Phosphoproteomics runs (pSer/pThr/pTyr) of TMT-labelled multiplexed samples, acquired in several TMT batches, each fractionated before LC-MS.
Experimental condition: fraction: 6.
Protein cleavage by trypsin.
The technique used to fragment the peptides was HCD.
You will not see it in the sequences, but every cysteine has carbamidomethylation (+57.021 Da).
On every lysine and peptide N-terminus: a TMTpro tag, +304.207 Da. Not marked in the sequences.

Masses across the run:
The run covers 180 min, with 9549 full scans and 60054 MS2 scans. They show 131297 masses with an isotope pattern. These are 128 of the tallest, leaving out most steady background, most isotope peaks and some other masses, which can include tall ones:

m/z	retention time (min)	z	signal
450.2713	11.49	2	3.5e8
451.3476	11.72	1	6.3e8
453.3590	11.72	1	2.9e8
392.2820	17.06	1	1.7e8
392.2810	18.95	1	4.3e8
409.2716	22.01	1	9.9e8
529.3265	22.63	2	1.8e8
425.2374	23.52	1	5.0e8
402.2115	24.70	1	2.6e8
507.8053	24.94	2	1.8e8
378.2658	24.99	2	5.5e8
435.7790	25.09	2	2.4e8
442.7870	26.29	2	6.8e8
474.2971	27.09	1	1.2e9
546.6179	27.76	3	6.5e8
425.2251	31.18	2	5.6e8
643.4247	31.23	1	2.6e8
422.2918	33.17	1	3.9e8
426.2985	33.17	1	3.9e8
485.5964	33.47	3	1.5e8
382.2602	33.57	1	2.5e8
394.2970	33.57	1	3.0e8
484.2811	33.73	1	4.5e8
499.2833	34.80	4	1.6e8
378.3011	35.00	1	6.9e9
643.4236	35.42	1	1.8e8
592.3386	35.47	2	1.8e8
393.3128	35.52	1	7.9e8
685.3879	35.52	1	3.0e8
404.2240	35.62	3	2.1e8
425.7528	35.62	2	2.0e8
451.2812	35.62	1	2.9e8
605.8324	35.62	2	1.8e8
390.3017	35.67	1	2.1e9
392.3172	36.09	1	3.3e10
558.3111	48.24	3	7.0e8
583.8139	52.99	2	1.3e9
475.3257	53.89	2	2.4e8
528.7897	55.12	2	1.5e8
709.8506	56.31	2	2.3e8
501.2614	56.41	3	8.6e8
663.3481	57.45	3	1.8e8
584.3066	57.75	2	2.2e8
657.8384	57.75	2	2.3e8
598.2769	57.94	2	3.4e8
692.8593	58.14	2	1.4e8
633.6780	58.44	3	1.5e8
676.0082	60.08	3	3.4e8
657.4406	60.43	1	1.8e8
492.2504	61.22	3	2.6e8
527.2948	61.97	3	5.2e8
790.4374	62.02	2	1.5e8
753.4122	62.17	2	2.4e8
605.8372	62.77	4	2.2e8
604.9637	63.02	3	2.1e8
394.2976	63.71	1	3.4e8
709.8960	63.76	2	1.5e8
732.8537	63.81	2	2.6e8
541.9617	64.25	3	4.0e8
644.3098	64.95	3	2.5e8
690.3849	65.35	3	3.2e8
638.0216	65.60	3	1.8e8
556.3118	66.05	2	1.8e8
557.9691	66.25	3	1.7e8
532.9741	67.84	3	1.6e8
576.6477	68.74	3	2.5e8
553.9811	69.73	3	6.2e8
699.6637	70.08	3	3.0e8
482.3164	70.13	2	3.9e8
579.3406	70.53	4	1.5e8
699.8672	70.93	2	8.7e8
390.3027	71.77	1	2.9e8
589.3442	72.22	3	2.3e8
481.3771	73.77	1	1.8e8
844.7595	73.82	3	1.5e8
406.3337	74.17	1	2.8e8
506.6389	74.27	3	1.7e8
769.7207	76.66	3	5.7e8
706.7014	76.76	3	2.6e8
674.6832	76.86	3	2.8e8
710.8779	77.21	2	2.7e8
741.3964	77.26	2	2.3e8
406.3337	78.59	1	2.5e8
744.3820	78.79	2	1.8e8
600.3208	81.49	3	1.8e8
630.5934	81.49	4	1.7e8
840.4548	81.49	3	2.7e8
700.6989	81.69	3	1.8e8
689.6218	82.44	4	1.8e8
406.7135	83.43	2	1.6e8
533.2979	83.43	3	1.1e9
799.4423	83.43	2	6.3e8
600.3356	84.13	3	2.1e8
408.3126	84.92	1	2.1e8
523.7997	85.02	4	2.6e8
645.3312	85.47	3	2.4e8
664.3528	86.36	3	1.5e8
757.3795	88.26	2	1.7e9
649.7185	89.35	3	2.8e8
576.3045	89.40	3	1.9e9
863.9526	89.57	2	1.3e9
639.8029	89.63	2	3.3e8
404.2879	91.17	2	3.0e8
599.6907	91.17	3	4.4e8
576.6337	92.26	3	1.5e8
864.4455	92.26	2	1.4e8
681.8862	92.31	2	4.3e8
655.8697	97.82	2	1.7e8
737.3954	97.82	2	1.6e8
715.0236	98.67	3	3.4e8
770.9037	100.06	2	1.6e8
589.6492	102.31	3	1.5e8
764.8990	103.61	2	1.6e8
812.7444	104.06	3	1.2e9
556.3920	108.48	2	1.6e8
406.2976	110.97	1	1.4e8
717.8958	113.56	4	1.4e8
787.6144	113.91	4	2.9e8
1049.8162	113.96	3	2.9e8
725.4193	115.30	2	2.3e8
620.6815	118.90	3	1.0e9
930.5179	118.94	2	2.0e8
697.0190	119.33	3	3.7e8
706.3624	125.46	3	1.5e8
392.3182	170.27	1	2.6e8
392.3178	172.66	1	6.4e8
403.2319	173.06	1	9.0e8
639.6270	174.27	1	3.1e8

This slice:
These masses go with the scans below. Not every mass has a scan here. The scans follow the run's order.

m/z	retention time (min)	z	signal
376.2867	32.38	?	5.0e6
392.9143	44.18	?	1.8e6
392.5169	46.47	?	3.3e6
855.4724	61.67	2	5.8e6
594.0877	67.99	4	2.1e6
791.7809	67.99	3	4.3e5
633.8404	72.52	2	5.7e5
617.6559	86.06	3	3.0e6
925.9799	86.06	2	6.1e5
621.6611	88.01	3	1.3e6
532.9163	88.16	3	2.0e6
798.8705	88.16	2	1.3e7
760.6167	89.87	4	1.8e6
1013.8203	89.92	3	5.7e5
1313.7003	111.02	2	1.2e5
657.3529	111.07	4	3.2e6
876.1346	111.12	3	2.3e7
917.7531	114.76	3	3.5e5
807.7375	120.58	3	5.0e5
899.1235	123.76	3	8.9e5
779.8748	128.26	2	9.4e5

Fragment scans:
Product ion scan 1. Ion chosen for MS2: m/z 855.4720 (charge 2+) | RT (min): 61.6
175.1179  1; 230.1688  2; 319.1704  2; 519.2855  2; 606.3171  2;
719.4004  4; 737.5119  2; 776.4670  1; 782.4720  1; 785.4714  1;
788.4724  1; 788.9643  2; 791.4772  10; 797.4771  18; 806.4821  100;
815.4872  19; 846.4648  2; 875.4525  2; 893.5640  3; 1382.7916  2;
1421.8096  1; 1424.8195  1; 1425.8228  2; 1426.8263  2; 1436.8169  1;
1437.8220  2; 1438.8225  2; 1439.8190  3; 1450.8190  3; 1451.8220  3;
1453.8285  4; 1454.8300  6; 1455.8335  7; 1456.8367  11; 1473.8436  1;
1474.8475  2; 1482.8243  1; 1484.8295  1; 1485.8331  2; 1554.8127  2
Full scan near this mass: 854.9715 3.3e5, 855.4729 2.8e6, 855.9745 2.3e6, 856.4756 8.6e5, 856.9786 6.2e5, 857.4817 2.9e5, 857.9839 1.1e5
Shortlist:
1) KSS[Phospho]ISSISGR - 0.50
2) KS[Phospho]SISSISGR - 0.40
The site of the modification is ambiguous.
Interpreted peaks for the leading candidate:
y1 175.1179
y3 319.1704
y5 519.2855
y6 606.3171
y7 719.4004
b1 737.5119
precursor-H3PO4 2+ 806.4821
precursor-H2O 2+ 846.4648
y9-H3PO4 875.4525
b3-H3PO4 893.5640

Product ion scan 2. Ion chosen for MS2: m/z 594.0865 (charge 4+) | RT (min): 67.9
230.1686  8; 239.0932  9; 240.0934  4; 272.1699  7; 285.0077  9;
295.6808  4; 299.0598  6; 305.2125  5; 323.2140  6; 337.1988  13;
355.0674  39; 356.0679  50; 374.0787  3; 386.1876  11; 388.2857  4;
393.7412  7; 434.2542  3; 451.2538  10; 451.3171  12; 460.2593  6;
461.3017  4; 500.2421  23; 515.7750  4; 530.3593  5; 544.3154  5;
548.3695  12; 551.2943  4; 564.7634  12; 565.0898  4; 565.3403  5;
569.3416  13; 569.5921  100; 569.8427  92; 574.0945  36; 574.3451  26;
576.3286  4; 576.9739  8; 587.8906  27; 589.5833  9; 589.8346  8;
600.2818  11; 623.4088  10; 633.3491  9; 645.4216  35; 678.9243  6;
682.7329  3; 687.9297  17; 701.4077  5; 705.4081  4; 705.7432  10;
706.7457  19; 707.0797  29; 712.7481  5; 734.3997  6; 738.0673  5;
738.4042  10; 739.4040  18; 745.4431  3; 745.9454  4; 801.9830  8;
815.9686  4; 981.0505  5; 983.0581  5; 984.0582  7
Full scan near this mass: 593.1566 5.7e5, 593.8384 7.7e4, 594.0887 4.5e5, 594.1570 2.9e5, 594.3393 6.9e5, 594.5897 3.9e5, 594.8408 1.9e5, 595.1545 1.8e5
Shortlist:
1) ERT[Phospho]LDEAPKPPK - 0.99
Interpreted peaks:
b2 2+ 295.6808
whole tag 305.2125
y3 2+ 323.2140
b3-H3PO4 2+ 337.1988
b3 2+ 386.1876
b4-H3PO4 2+ 393.7412
b1 434.2542
b5-H3PO4 2+ 451.2538
y1 451.3171
b5 2+ 500.2421
b6-H3PO4 2+ 515.7750
y2-H2O 530.3593
y2 548.3695
b7-H3PO4 2+ 551.2943
b6 2+ 564.7634
precursor-H3PO4 4+ 569.5921
precursor-H3PO4 4+ M+1 569.8427
b9 3+ 576.9739
y5 2+ 587.8906
precursor-H2O 4+ 589.5833
precursor-NH3 4+ 589.8346
b7 2+ 600.2818
y6 2+ 623.4088
y3 645.4216
y7-H2O 2+ 678.9243
y7 2+ 687.9297
y8 2+ 745.4431
y8 2+ M+1 745.9454
y9 2+ 801.9830
b9-H3PO4 2+ 815.9686

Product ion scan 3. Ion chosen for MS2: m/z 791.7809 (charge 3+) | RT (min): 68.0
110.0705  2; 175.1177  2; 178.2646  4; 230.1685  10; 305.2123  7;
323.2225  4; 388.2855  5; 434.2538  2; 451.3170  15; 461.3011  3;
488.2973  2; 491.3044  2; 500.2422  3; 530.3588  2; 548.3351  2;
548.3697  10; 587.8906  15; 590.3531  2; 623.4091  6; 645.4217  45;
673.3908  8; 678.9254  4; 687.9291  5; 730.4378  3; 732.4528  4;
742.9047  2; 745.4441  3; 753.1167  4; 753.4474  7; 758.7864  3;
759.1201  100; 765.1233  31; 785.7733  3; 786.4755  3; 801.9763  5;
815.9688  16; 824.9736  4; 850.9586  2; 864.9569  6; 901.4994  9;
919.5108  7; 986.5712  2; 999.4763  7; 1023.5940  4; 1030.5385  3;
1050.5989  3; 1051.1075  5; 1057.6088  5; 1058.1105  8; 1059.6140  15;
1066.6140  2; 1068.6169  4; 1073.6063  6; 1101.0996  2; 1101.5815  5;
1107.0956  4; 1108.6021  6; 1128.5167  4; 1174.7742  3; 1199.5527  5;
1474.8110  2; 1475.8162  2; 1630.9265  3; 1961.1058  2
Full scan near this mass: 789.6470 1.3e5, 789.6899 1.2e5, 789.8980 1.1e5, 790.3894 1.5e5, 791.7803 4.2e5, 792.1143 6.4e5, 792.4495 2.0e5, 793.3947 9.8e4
Same neutral mass as scan 2, in a different charge state and at about the same time. Recurring here: scan 2's y1, y2, y3, y5 2+, y6 2+, y7 2+, y8 2+ and y9 2+.
Shortlist:
1) ERT[Phospho]LDEAPKPPK - 0.98
Interpreted peaks:
whole tag 305.2123
b1 434.2538
y1 451.3170
b5 2+ 500.2422
y2-H2O 530.3588
y2 548.3697
y5 2+ 587.8906
b2 590.3531
y6 2+ 623.4091
y3 645.4217
b3-H3PO4 673.3908
y7-H2O 2+ 678.9254
y7 2+ 687.9291
int EAPK 730.4378
y8 2+ 745.4441
precursor-H3PO4 3+ 759.1201
precursor-H2O 3+ 785.7733
b4-H3PO4 786.4755
y9 2+ 801.9763
b9-H3PO4 2+ 815.9688
b9 2+ 864.9569
b5-H3PO4 901.4994
b5 999.4763
b6-H3PO4 1030.5385
b7-H3PO4 1101.5815
b6 1128.5167
y5 1174.7742
b7 1199.5527
b9-H3PO4 1630.9265

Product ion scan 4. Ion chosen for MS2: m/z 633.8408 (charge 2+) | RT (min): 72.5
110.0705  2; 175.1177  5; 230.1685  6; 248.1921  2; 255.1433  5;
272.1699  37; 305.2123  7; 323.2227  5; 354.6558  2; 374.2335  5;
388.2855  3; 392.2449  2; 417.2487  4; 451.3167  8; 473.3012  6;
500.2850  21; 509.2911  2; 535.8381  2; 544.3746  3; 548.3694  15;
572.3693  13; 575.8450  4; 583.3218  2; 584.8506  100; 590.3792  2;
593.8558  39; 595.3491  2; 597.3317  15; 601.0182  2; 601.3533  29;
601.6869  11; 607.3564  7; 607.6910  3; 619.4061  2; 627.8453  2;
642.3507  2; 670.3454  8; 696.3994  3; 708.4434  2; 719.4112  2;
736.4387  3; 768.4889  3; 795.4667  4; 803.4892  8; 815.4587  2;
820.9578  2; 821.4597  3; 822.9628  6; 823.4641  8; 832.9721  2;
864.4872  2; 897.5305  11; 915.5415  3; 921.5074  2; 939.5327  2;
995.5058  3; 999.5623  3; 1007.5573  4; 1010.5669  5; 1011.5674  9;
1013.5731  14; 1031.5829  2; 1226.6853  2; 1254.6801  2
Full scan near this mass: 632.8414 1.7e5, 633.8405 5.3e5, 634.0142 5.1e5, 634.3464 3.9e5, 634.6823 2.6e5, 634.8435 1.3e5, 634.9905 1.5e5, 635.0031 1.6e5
Shortlist:
1) S[Phospho]VVPVEPR - 0.99
Interpreted peaks:
y1 175.1177
y2-NH3 255.1433
y2 272.1699
whole tag 305.2123
b2-H3PO4 473.3012
b3-H3PO4 572.3693
precursor-H3PO4 2+ 584.8506
y5 597.3317
a3 642.3507
b3 670.3454
y6 696.3994
b5-H3PO4 768.4889
y7 795.4667
b6-H3PO4 897.5305
b6 995.5058

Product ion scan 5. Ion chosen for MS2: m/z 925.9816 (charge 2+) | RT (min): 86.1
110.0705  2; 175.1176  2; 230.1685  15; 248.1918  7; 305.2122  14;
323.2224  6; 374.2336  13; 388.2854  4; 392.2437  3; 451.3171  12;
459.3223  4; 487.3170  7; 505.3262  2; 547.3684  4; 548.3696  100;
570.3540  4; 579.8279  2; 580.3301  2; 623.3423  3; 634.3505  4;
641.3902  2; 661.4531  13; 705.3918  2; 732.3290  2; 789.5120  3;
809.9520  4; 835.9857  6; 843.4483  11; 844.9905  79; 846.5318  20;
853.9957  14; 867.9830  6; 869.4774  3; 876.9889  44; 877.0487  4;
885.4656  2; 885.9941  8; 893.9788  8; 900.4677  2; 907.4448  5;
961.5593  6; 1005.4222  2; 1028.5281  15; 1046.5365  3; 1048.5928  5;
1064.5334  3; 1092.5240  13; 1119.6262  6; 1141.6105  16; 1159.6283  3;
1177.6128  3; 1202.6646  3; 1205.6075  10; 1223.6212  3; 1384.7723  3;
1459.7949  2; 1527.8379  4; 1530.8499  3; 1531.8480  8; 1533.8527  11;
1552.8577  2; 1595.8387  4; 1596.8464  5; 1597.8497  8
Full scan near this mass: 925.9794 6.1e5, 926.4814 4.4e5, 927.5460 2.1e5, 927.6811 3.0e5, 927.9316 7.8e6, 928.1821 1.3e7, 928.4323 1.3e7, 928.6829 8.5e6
Shortlist:
1) S[Phospho]LM[Oxidation]ASDGQLPK - 0.95
Interpreted peaks:
whole tag 305.2122
y1 451.3171
b2-H3PO4 487.3170
y2 548.3696
b3-H3PO4 634.3505
y3 661.4531
b4-H3PO4 705.3918
b3 732.3290
y4 789.5120
y5 846.5318
precursor-H3PO4 2+ 876.9889
precursor-CH4SO 2+ 893.9788
b6-H3PO4 907.4448
y6 961.5593
b6 1005.4222
y7 1048.5928
b8-H3PO4 1092.5240
y8 1119.6262
y9-CH4SO 1202.6646
b9-H3PO4 1205.6075

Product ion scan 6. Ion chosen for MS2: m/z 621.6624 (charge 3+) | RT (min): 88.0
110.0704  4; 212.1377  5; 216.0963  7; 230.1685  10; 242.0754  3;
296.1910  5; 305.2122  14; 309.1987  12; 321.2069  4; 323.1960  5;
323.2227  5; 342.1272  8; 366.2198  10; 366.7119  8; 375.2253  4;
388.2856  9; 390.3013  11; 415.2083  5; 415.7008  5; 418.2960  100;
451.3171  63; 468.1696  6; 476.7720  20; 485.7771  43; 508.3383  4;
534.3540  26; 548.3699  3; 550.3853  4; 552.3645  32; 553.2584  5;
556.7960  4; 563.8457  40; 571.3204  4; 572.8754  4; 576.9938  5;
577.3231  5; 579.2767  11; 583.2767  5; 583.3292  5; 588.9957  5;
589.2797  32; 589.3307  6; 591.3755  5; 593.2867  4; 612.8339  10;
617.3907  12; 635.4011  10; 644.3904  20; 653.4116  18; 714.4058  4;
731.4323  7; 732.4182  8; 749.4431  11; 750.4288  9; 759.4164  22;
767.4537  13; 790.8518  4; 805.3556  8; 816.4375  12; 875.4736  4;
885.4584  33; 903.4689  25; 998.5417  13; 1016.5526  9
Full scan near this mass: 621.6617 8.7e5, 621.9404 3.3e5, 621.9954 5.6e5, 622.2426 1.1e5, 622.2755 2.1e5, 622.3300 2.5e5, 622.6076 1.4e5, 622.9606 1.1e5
Shortlist:
1) IPEDGS[Phospho]LNTTK - 0.95
Interpreted peaks:
int NT 216.0963
whole tag 305.2122
int PED 342.1272
y4-H2O 2+ 375.2253
a1 390.3013
b1 418.2960
y1 451.3171
y2-H2O 534.3540
y2 552.3645
precursor-H3PO4 3+ 588.9957
precursor-H3PO4 3+ M+1 589.3307
y3-H2O 635.4011
b3 644.3904
y3 653.4116
y4-H2O 749.4431
y4-NH3 750.4288
b4 759.4164
y4 767.4537
b5 816.4375
b6-H3PO4 885.4584
b7-H3PO4 998.5417

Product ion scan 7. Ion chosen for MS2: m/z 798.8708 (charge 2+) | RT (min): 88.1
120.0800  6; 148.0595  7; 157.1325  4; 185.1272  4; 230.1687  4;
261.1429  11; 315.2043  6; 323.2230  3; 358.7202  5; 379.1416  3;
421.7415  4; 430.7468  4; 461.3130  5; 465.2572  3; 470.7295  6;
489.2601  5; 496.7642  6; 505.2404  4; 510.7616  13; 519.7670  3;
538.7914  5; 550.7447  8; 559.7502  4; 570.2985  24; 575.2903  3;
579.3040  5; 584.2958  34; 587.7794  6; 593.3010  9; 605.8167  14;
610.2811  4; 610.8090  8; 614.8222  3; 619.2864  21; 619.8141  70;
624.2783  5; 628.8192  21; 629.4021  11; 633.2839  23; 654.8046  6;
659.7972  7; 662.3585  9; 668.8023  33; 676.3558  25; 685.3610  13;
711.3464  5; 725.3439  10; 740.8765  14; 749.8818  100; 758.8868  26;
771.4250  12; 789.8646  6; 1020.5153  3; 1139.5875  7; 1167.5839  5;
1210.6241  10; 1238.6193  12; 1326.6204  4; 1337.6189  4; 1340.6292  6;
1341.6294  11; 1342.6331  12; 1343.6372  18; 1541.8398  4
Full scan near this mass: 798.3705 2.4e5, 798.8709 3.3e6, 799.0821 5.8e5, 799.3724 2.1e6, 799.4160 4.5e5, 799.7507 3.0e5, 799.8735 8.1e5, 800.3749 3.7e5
Shortlist:
1) RVS[Phospho]SGSCFALE - 0.90
2) RVSS[Phospho]GSCFALE - 0.05
The site of the modification is ambiguous.
Interpreted peaks for the leading candidate:
immonium F 120.0800
y1 148.0595
int AL-CO 157.1325
int AL 185.1272
y2 261.1429
int CFA 379.1416
b6-H3PO4 2+ 430.7468
b1 461.3130
b6-H2O 2+ 470.7295
b7-H3PO4 2+ 510.7616
b7-H2O 2+ 550.7447
b7 2+ 559.7502
b8-H3PO4 2+ 584.2958
b9-H3PO4 2+ 619.8141
b8-H2O 2+ 624.2783
b3-H3PO4 629.4021
b8 2+ 633.2839
b9-H2O 2+ 659.7972
b9 2+ 668.8023
b10-H3PO4 2+ 676.3558
b10 2+ 725.3439
precursor-H3PO4 2+ 749.8818
precursor-H2O 2+ 789.8646
b7-H3PO4 1020.5153
b8-H3PO4 1167.5839
b9-H3PO4 1238.6193

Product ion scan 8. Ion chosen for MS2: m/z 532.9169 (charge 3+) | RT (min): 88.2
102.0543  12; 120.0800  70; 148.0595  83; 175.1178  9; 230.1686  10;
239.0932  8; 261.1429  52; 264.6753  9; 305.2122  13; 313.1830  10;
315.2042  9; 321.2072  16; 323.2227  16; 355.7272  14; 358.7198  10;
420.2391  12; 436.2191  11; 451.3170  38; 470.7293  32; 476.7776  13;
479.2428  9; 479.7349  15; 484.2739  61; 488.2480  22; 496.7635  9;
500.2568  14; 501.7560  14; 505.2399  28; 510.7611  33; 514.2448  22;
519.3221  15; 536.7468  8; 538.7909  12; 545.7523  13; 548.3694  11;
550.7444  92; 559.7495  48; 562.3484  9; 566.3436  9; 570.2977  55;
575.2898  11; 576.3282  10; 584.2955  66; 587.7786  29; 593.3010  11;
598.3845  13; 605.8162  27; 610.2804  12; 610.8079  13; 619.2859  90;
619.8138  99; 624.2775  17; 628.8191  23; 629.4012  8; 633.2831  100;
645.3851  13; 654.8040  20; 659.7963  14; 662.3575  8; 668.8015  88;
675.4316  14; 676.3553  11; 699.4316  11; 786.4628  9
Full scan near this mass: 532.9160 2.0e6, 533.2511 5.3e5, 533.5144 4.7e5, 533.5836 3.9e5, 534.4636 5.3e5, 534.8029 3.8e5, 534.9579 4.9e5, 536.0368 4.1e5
Same neutral mass as scan 7, at another charge and at about the same time. Shared peaks include scan 7's b7 2+, b8 2+, b9 2+, y1 and y2.
Shortlist:
1) RVS[Phospho]SGSCFALE - 0.70
2) RVSS[Phospho]GSCFALE - 0.25
The site of the modification is ambiguous.
Interpreted peaks for the leading candidate:
immonium E 102.0543
immonium F 120.0800
y1 148.0595
y2 261.1429
whole tag 305.2122
b3-H3PO4 2+ 315.2042
b4-H3PO4 2+ 358.7198
b5 2+ 436.2191
b6-H2O 2+ 470.7293
y4 479.2428
b6 2+ 479.7349
precursor-H3PO4 3+ 500.2568
b7-H3PO4 2+ 510.7611
b7-H2O 2+ 550.7444
b7 2+ 559.7495
b8-H3PO4 2+ 584.2955
b9-H3PO4 2+ 619.8138
b8-H2O 2+ 624.2775
b3-H3PO4 629.4012
b8 2+ 633.2831
b9-H2O 2+ 659.7963
b9 2+ 668.8015
b10-H3PO4 2+ 676.3553

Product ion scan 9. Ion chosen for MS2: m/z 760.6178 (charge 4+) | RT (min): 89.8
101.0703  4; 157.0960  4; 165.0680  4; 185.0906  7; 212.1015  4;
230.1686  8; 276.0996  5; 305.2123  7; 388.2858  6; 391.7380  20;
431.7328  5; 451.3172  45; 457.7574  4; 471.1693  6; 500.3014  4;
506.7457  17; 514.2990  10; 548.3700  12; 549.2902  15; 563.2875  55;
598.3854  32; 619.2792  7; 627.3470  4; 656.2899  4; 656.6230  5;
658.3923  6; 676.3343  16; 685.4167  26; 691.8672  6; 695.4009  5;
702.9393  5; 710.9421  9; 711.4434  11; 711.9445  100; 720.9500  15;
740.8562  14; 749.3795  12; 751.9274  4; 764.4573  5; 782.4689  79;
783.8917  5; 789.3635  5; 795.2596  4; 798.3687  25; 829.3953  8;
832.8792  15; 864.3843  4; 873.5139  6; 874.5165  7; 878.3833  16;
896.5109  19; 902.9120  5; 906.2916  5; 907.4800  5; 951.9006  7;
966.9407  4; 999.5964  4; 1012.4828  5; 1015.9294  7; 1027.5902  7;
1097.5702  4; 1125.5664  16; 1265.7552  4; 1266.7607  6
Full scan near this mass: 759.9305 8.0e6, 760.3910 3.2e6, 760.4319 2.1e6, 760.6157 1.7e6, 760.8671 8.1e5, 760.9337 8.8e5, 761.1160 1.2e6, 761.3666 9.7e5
Shortlist:
1) RQS[Phospho]QQLPEEDCM[Oxidation]QLNPSFK - 0.95
Interpreted peaks:
immonium Q 101.0703
int PS-CO 157.0960
int PS 185.0906
int NP 212.1015
int M[Oxidation]Q 276.0996
whole tag 305.2123
y4 2+ 391.7380
y1 451.3172
b5-H3PO4 2+ 457.7574
int PEED 471.1693
b5 2+ 506.7457
b6-H3PO4 2+ 514.2990
b6 2+ 563.2875
y2 598.3854
b8-H3PO4 2+ 627.3470
b3-H3PO4 658.3923
b8 2+ 676.3343
y3 685.4167
b9-H3PO4 2+ 691.8672
b9 2+ 740.8562
b10-H3PO4 2+ 749.3795
y4-H2O 764.4573
y4 782.4689
b10-H2O 2+ 789.3635
b10 2+ 798.3687
b11-H3PO4 2+ 829.3953
b11 2+ 878.3833
y5 896.5109
b12-H3PO4 2+ 902.9120
b12 2+ 951.9006
b13-H3PO4 2+ 966.9407
b5 1012.4828
b13 2+ 1015.9294
b6-H3PO4 1027.5902
a6 1097.5702
b6 1125.5664

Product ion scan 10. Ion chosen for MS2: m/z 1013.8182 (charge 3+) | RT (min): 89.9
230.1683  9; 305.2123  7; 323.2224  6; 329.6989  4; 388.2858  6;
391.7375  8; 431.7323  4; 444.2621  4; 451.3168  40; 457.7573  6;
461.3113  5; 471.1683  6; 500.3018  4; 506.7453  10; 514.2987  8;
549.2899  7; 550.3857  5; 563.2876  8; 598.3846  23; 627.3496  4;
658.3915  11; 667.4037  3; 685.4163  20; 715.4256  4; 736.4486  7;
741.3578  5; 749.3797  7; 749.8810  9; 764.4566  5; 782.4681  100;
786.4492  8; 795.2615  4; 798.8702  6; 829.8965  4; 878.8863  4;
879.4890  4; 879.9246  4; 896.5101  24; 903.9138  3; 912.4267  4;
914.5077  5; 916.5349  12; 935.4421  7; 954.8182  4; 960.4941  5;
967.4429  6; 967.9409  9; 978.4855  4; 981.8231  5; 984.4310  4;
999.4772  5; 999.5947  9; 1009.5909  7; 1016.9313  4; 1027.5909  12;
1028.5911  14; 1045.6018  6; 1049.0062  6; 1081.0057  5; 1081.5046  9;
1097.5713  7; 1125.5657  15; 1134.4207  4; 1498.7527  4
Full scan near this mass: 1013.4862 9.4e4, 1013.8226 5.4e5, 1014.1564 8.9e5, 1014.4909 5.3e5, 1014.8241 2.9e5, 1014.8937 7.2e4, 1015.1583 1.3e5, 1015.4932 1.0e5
The same neutral mass as scan 9, in a different charge state and at about the same time. The peaks in common include that scan's b6, b6 2+, y1, y2, y3, y4, y4 2+ and y5.
Shortlist:
1) RQS[Phospho]QQLPEEDCM[Oxidation]QLNPSFK - 0.98
Interpreted peaks:
whole tag 305.2123
b3-H3PO4 2+ 329.6989
y4 2+ 391.7375
y1 451.3168
b5-H3PO4 2+ 457.7573
b1 461.3113
int PEED 471.1683
b5 2+ 506.7453
b6-H3PO4 2+ 514.2987
b6 2+ 563.2876
y2 598.3846
b8-H3PO4 2+ 627.3496
b3-H3PO4 658.3915
y3-H2O 667.4037
y3 685.4163
b10-H3PO4 2+ 749.3797
b10-H3PO4 2+ M+1 749.8810
y4-H2O 764.4566
y4 782.4681
b4-H3PO4 786.4492
y5-NH3 879.4890
y5 896.5101
b5-H3PO4 914.5077
y6 1009.5909
b6-H3PO4 1027.5909
b6-H3PO4 M+1 1028.5911
a6 1097.5713
b6 1125.5657

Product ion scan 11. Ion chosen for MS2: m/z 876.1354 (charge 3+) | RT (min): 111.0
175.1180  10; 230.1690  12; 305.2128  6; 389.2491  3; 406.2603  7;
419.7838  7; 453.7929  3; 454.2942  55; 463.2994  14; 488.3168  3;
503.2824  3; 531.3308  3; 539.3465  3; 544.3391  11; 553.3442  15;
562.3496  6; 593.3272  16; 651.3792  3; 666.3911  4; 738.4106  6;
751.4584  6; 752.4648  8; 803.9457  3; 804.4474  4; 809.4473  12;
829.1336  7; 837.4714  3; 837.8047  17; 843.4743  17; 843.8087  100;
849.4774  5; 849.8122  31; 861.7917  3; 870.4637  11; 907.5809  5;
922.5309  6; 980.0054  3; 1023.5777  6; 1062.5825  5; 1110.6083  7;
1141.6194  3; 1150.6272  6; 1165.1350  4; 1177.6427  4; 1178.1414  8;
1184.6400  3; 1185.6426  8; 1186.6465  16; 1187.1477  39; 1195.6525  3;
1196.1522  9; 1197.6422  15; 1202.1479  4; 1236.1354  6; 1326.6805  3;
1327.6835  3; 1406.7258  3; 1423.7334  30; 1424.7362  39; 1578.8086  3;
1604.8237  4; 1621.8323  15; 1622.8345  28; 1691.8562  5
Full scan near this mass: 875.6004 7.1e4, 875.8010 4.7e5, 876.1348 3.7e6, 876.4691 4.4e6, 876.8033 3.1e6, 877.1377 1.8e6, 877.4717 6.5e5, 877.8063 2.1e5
Shortlist:
1) TKS[Phospho]PTPESSTIASYVTLR - 0.99
Interpreted peaks:
y1 175.1180
whole tag 305.2128
y3 389.2491
b1 406.2603
b2 2+ 419.7838
b3-H3PO4 2+ 454.2942
y4 488.3168
b3 2+ 503.2824
b5-H3PO4 2+ 553.3442
b5-H2O 2+ 593.3272
y5 651.3792
b7-H3PO4 2+ 666.3911
y6 738.4106
b10-H3PO4 2+ 803.9457
b10-H3PO4 2+ M+1 804.4474
y7 809.4473
precursor-H3PO4 3+ 843.4743
precursor-NH3 3+ 870.4637
b3-H3PO4 907.5809
y8 922.5309
b13-NH3 2+ 980.0054
y9 1023.5777
y10 1110.6083
b17-H3PO4 2+ 1177.6427
b17-H3PO4 2+ M+1 1178.1414
b5-H2O 1185.6426
y11 1197.6422
y12 1326.6805
y12 M+1 1327.6835
y13 1423.7334
y13 M+1 1424.7362
y15 1621.8323
y15 M+1 1622.8345

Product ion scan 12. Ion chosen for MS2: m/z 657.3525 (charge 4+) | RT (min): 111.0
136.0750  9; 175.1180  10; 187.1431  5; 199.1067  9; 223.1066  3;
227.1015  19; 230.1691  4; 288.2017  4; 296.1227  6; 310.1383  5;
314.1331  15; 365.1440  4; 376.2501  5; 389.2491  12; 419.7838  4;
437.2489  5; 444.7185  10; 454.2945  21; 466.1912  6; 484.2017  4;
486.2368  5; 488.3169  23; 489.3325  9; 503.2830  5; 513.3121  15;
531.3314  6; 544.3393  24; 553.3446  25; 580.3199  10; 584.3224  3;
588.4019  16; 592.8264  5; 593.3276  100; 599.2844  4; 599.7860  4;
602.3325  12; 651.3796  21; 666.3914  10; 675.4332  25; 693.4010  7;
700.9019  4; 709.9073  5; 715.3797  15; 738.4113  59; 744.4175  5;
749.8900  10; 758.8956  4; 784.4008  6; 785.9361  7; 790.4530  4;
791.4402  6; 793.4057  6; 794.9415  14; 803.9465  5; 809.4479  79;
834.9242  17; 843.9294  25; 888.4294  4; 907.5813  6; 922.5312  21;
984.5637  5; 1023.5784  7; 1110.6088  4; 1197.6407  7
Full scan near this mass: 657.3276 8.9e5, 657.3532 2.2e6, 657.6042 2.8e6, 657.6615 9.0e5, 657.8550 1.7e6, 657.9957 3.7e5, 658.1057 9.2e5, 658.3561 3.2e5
Same neutral mass as scan 11, at another charge and at about the same time. Shared peaks include scan 11's y4, y5, y6, y7, y8, y9, y10 and y11.
Shortlist:
1) TKS[Phospho]PTPESSTIASYVTLR - 0.90
2) T[Phospho]KSPTPESSTIASYVTLR - 0.05
The site of the modification is ambiguous.
Interpreted peaks for the leading candidate:
immonium Y 136.0750
y1 175.1180
int PT 199.1067
int PE 227.1015
y2 288.2017
int PES-H2O 296.1227
int PES 314.1331
y3 389.2491
b2 2+ 419.7838
b3-H3PO4 2+ 454.2945
y4 488.3169
b3 2+ 503.2830
b5-H3PO4 2+ 553.3446
b5-H2O 2+ 593.3276
b5 2+ 602.3325
y5 651.3796
b7-H3PO4 2+ 666.3914
b8-H3PO4 2+ 709.9073
b7 2+ 715.3797
y6 738.4113
b8-H2O 2+ 749.8900
b8 2+ 758.8956
y7-H2O 791.4402
b9-H2O 2+ 793.4057
b10-H3PO4 2+ 803.9465
y7 809.4479
b10-H2O 2+ 843.9294
b3-H3PO4 907.5813
y8 922.5312
y9 1023.5784
y10 1110.6088
y11 1197.6407

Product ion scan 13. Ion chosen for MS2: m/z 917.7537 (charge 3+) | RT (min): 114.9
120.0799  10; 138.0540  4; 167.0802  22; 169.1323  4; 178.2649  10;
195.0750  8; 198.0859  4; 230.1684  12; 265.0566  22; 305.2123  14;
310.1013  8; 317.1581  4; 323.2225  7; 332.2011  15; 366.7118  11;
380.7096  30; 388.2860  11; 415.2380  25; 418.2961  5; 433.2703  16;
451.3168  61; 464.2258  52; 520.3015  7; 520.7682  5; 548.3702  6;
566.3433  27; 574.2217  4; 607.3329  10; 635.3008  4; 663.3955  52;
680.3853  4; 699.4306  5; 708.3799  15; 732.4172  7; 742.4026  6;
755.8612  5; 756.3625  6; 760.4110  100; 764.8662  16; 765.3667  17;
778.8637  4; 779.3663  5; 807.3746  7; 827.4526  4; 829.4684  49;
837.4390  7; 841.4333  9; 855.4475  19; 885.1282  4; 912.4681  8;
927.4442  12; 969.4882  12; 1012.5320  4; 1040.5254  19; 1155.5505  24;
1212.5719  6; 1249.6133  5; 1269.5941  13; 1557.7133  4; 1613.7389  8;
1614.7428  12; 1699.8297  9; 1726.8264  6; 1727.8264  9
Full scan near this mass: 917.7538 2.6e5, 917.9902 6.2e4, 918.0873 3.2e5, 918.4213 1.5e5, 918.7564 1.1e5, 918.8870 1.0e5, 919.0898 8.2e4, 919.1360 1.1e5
Shortlist:
1) QSSTFGGADGGFS[Phospho]AGIPS[Phospho]PDK - 0.75
Interpreted peaks:
immonium F 120.0799
int PS[Phospho] 265.0566
whole tag 305.2123
y3 2+ 332.2011
y4-H3PO4 2+ 366.7118
y5-H3PO4 2+ 415.2380
b1 433.2703
y1 451.3168
y5 2+ 464.2258
b2 520.3015
y6 2+ 520.7682
y2 566.3433
b3 607.3329
y3 663.3955
a4 680.3853
b4 708.3799
y4-H3PO4 732.4172
y13-H3PO4 2+ 807.3746
a5 827.4526
y5-H3PO4 829.4684
b5-H2O 837.4390
b5 855.4475
b6 912.4681
y5 927.4442
b7 969.4882
a8 1012.5320
b8 1040.5254
b9 1155.5505
b10 1212.5719
b11 1269.5941
b15-H3PO4 1613.7389
b15-H3PO4 M+1 1614.7428
b16-H3PO4 1726.8264
b16-H3PO4 M+1 1727.8264

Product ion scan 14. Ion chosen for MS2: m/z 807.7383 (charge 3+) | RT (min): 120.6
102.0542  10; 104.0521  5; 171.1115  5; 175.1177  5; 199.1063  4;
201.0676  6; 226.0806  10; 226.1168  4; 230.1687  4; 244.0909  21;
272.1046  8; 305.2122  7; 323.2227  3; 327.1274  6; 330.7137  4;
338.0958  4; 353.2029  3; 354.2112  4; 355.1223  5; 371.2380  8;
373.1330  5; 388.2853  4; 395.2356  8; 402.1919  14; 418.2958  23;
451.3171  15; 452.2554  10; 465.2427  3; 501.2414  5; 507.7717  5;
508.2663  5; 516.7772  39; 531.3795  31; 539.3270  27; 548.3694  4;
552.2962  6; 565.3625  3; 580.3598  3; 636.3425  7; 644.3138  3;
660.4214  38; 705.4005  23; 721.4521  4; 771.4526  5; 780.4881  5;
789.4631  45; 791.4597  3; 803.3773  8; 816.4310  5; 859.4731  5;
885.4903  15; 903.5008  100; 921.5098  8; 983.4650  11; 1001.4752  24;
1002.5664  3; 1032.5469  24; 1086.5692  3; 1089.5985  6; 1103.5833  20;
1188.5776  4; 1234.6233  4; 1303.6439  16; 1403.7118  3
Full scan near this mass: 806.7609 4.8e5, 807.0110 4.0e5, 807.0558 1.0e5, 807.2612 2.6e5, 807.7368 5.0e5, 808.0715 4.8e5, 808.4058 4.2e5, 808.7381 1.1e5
Shortlist:
1) LLEENEAMSVPTPS[Phospho]PAPVR - 0.99
Interpreted peaks:
immonium E 102.0542
immonium M 104.0521
int PT-CO 171.1115
y1 175.1177
int PT 199.1063
int EN-H2O 226.0806
int EN 244.0909
whole tag 305.2122
y7-H3PO4 2+ 353.2029
y3-NH3 354.2112
int EEN-H2O 355.1223
y3 371.2380
int EEN 373.1330
y7 2+ 402.1919
b1 418.2958
y9-H3PO4 2+ 452.2554
y9 2+ 501.2414
b2 531.3795
y5 539.3270
b3 660.4214
y7-H3PO4 705.4005
b4-H2O 771.4526
b4 789.4631
y7 803.3773
b5-H2O 885.4903
b5 903.5008
y9-H2O 983.4650
y9 1001.4752
y10-H3PO4 1002.5664
b6 1032.5469
y11-H3PO4 1089.5985
b7 1103.5833
b8 1234.6233
b9-H2O 1303.6439

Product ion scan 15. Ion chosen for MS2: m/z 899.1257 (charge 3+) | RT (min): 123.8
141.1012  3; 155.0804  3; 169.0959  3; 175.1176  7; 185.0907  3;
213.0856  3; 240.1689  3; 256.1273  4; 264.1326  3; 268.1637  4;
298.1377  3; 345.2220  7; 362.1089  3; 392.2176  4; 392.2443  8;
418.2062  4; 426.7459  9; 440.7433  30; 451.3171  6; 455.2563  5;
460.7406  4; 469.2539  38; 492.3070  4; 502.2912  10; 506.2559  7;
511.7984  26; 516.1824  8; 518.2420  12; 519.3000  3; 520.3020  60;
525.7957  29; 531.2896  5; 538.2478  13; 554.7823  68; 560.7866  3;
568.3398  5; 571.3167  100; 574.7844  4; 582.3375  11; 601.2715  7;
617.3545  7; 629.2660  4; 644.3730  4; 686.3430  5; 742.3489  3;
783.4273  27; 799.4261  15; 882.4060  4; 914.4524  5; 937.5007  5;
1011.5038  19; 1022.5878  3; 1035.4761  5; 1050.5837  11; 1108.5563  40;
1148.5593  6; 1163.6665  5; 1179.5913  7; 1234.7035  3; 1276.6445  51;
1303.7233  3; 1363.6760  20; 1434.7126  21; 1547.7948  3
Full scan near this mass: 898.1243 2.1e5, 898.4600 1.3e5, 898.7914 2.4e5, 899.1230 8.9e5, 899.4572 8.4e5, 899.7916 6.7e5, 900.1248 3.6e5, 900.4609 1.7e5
Shortlist:
1) SQPPS[Phospho]PGLIASPAPPDLDPEAVR - 0.98
Interpreted peaks:
int PA-CO 141.1012
int PG 155.0804
int PA 169.0959
y1 175.1176
int SP 185.0907
int PD 213.0856
int ASP 256.1273
int PGL 268.1637
int PEA 298.1377
y3 345.2220
int PPS[Phospho] 362.1089
b1 392.2443
a2 492.3070
b2-H2O 502.2912
y9 2+ 506.2559
int PPS[Phospho]PG 516.1824
b2 520.3020
int PPDLD 538.2478
y10 2+ 554.7823
y5 571.3167
b3 617.3545
int PPS[Phospho]PGL 629.2660
y6 686.3430
b5-H3PO4 783.4273
y7 799.4261
y8 914.4524
b7-H3PO4 937.5007
y9 1011.5038
b7 1035.4761
b8-H3PO4 1050.5837
y10 1108.5563
b8 1148.5593
b9-H3PO4 1163.6665
y11 1179.5913
b10-H3PO4 1234.7035
y12 1276.6445
y13 1363.6760
y14 1434.7126
y15 1547.7948

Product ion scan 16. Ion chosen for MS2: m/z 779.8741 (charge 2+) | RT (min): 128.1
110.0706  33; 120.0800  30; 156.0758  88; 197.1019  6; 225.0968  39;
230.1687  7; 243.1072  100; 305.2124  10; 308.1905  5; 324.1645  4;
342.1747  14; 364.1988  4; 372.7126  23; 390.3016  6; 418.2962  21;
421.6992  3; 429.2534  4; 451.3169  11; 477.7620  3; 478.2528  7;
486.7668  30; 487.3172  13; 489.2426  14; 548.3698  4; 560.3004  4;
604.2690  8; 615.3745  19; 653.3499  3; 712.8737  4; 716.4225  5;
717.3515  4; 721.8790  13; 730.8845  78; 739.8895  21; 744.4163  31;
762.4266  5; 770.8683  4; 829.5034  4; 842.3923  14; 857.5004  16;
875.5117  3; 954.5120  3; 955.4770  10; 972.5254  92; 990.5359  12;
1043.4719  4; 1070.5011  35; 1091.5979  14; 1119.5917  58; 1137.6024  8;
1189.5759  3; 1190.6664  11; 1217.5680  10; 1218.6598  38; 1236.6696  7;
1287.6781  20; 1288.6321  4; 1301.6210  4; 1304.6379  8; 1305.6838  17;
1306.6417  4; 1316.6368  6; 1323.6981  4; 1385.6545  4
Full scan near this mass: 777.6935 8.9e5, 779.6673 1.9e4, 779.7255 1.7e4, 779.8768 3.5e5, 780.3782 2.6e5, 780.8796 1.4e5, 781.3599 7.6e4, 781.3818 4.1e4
Shortlist:
1) LS[Phospho]QELDFVSH - 0.99
Interpreted peaks:
immonium H 110.0706
immonium F 120.0800
y1 156.0758
y2-H2O 225.0968
y2 243.1072
whole tag 305.2124
y3-H2O 324.1645
y3 342.1747
a1 390.3016
b1 418.2962
b2-H3PO4 487.3172
y4 489.2426
y5 604.2690
b3-H3PO4 615.3745
y6 717.3515
precursor-H3PO4 2+ 730.8845
b4-H3PO4 744.4163
precursor-H2O 2+ 770.8683
b4 842.3923
b5-H3PO4 857.5004
b5 955.4770
b6-H3PO4 972.5254
y9-H3PO4 1043.4719
b6 1070.5011
b7-H3PO4 1119.5917
a7 1189.5759
b7 1217.5680
b8-H3PO4 1218.6598
b9-H3PO4 1305.6838
b8 1316.6368
b9-H2O 1385.6545

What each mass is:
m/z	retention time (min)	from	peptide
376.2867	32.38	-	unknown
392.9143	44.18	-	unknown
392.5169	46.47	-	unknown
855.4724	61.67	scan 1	KSS[Phospho]ISSISGR (site uncertain)
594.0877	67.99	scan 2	ERT[Phospho]LDEAPKPPK
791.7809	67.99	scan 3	ERT[Phospho]LDEAPKPPK
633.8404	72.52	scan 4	S[Phospho]VVPVEPR
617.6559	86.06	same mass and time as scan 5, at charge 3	S[Phospho]LM[Oxidation]ASDGQLPK
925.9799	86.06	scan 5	S[Phospho]LM[Oxidation]ASDGQLPK
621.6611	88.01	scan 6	IPEDGS[Phospho]LNTTK
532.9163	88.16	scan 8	RVS[Phospho]SGSCFALE (site uncertain)
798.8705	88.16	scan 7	RVS[Phospho]SGSCFALE (site uncertain)
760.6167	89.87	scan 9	RQS[Phospho]QQLPEEDCM[Oxidation]QLNPSFK
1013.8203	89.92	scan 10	RQS[Phospho]QQLPEEDCM[Oxidation]QLNPSFK
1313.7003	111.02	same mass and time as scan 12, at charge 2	TKS[Phospho]PTPESSTIASYVTLR (site uncertain)
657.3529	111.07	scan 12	TKS[Phospho]PTPESSTIASYVTLR (site uncertain)
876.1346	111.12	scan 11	TKS[Phospho]PTPESSTIASYVTLR
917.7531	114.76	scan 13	QSSTFGGADGGFS[Phospho]AGIPS[Phospho]PDK (uncertain)
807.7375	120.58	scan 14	LLEENEAMSVPTPS[Phospho]PAPVR
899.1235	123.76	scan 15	SQPPS[Phospho]PGLIASPAPPDLDPEAVR
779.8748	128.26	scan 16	LS[Phospho]QELDFVSH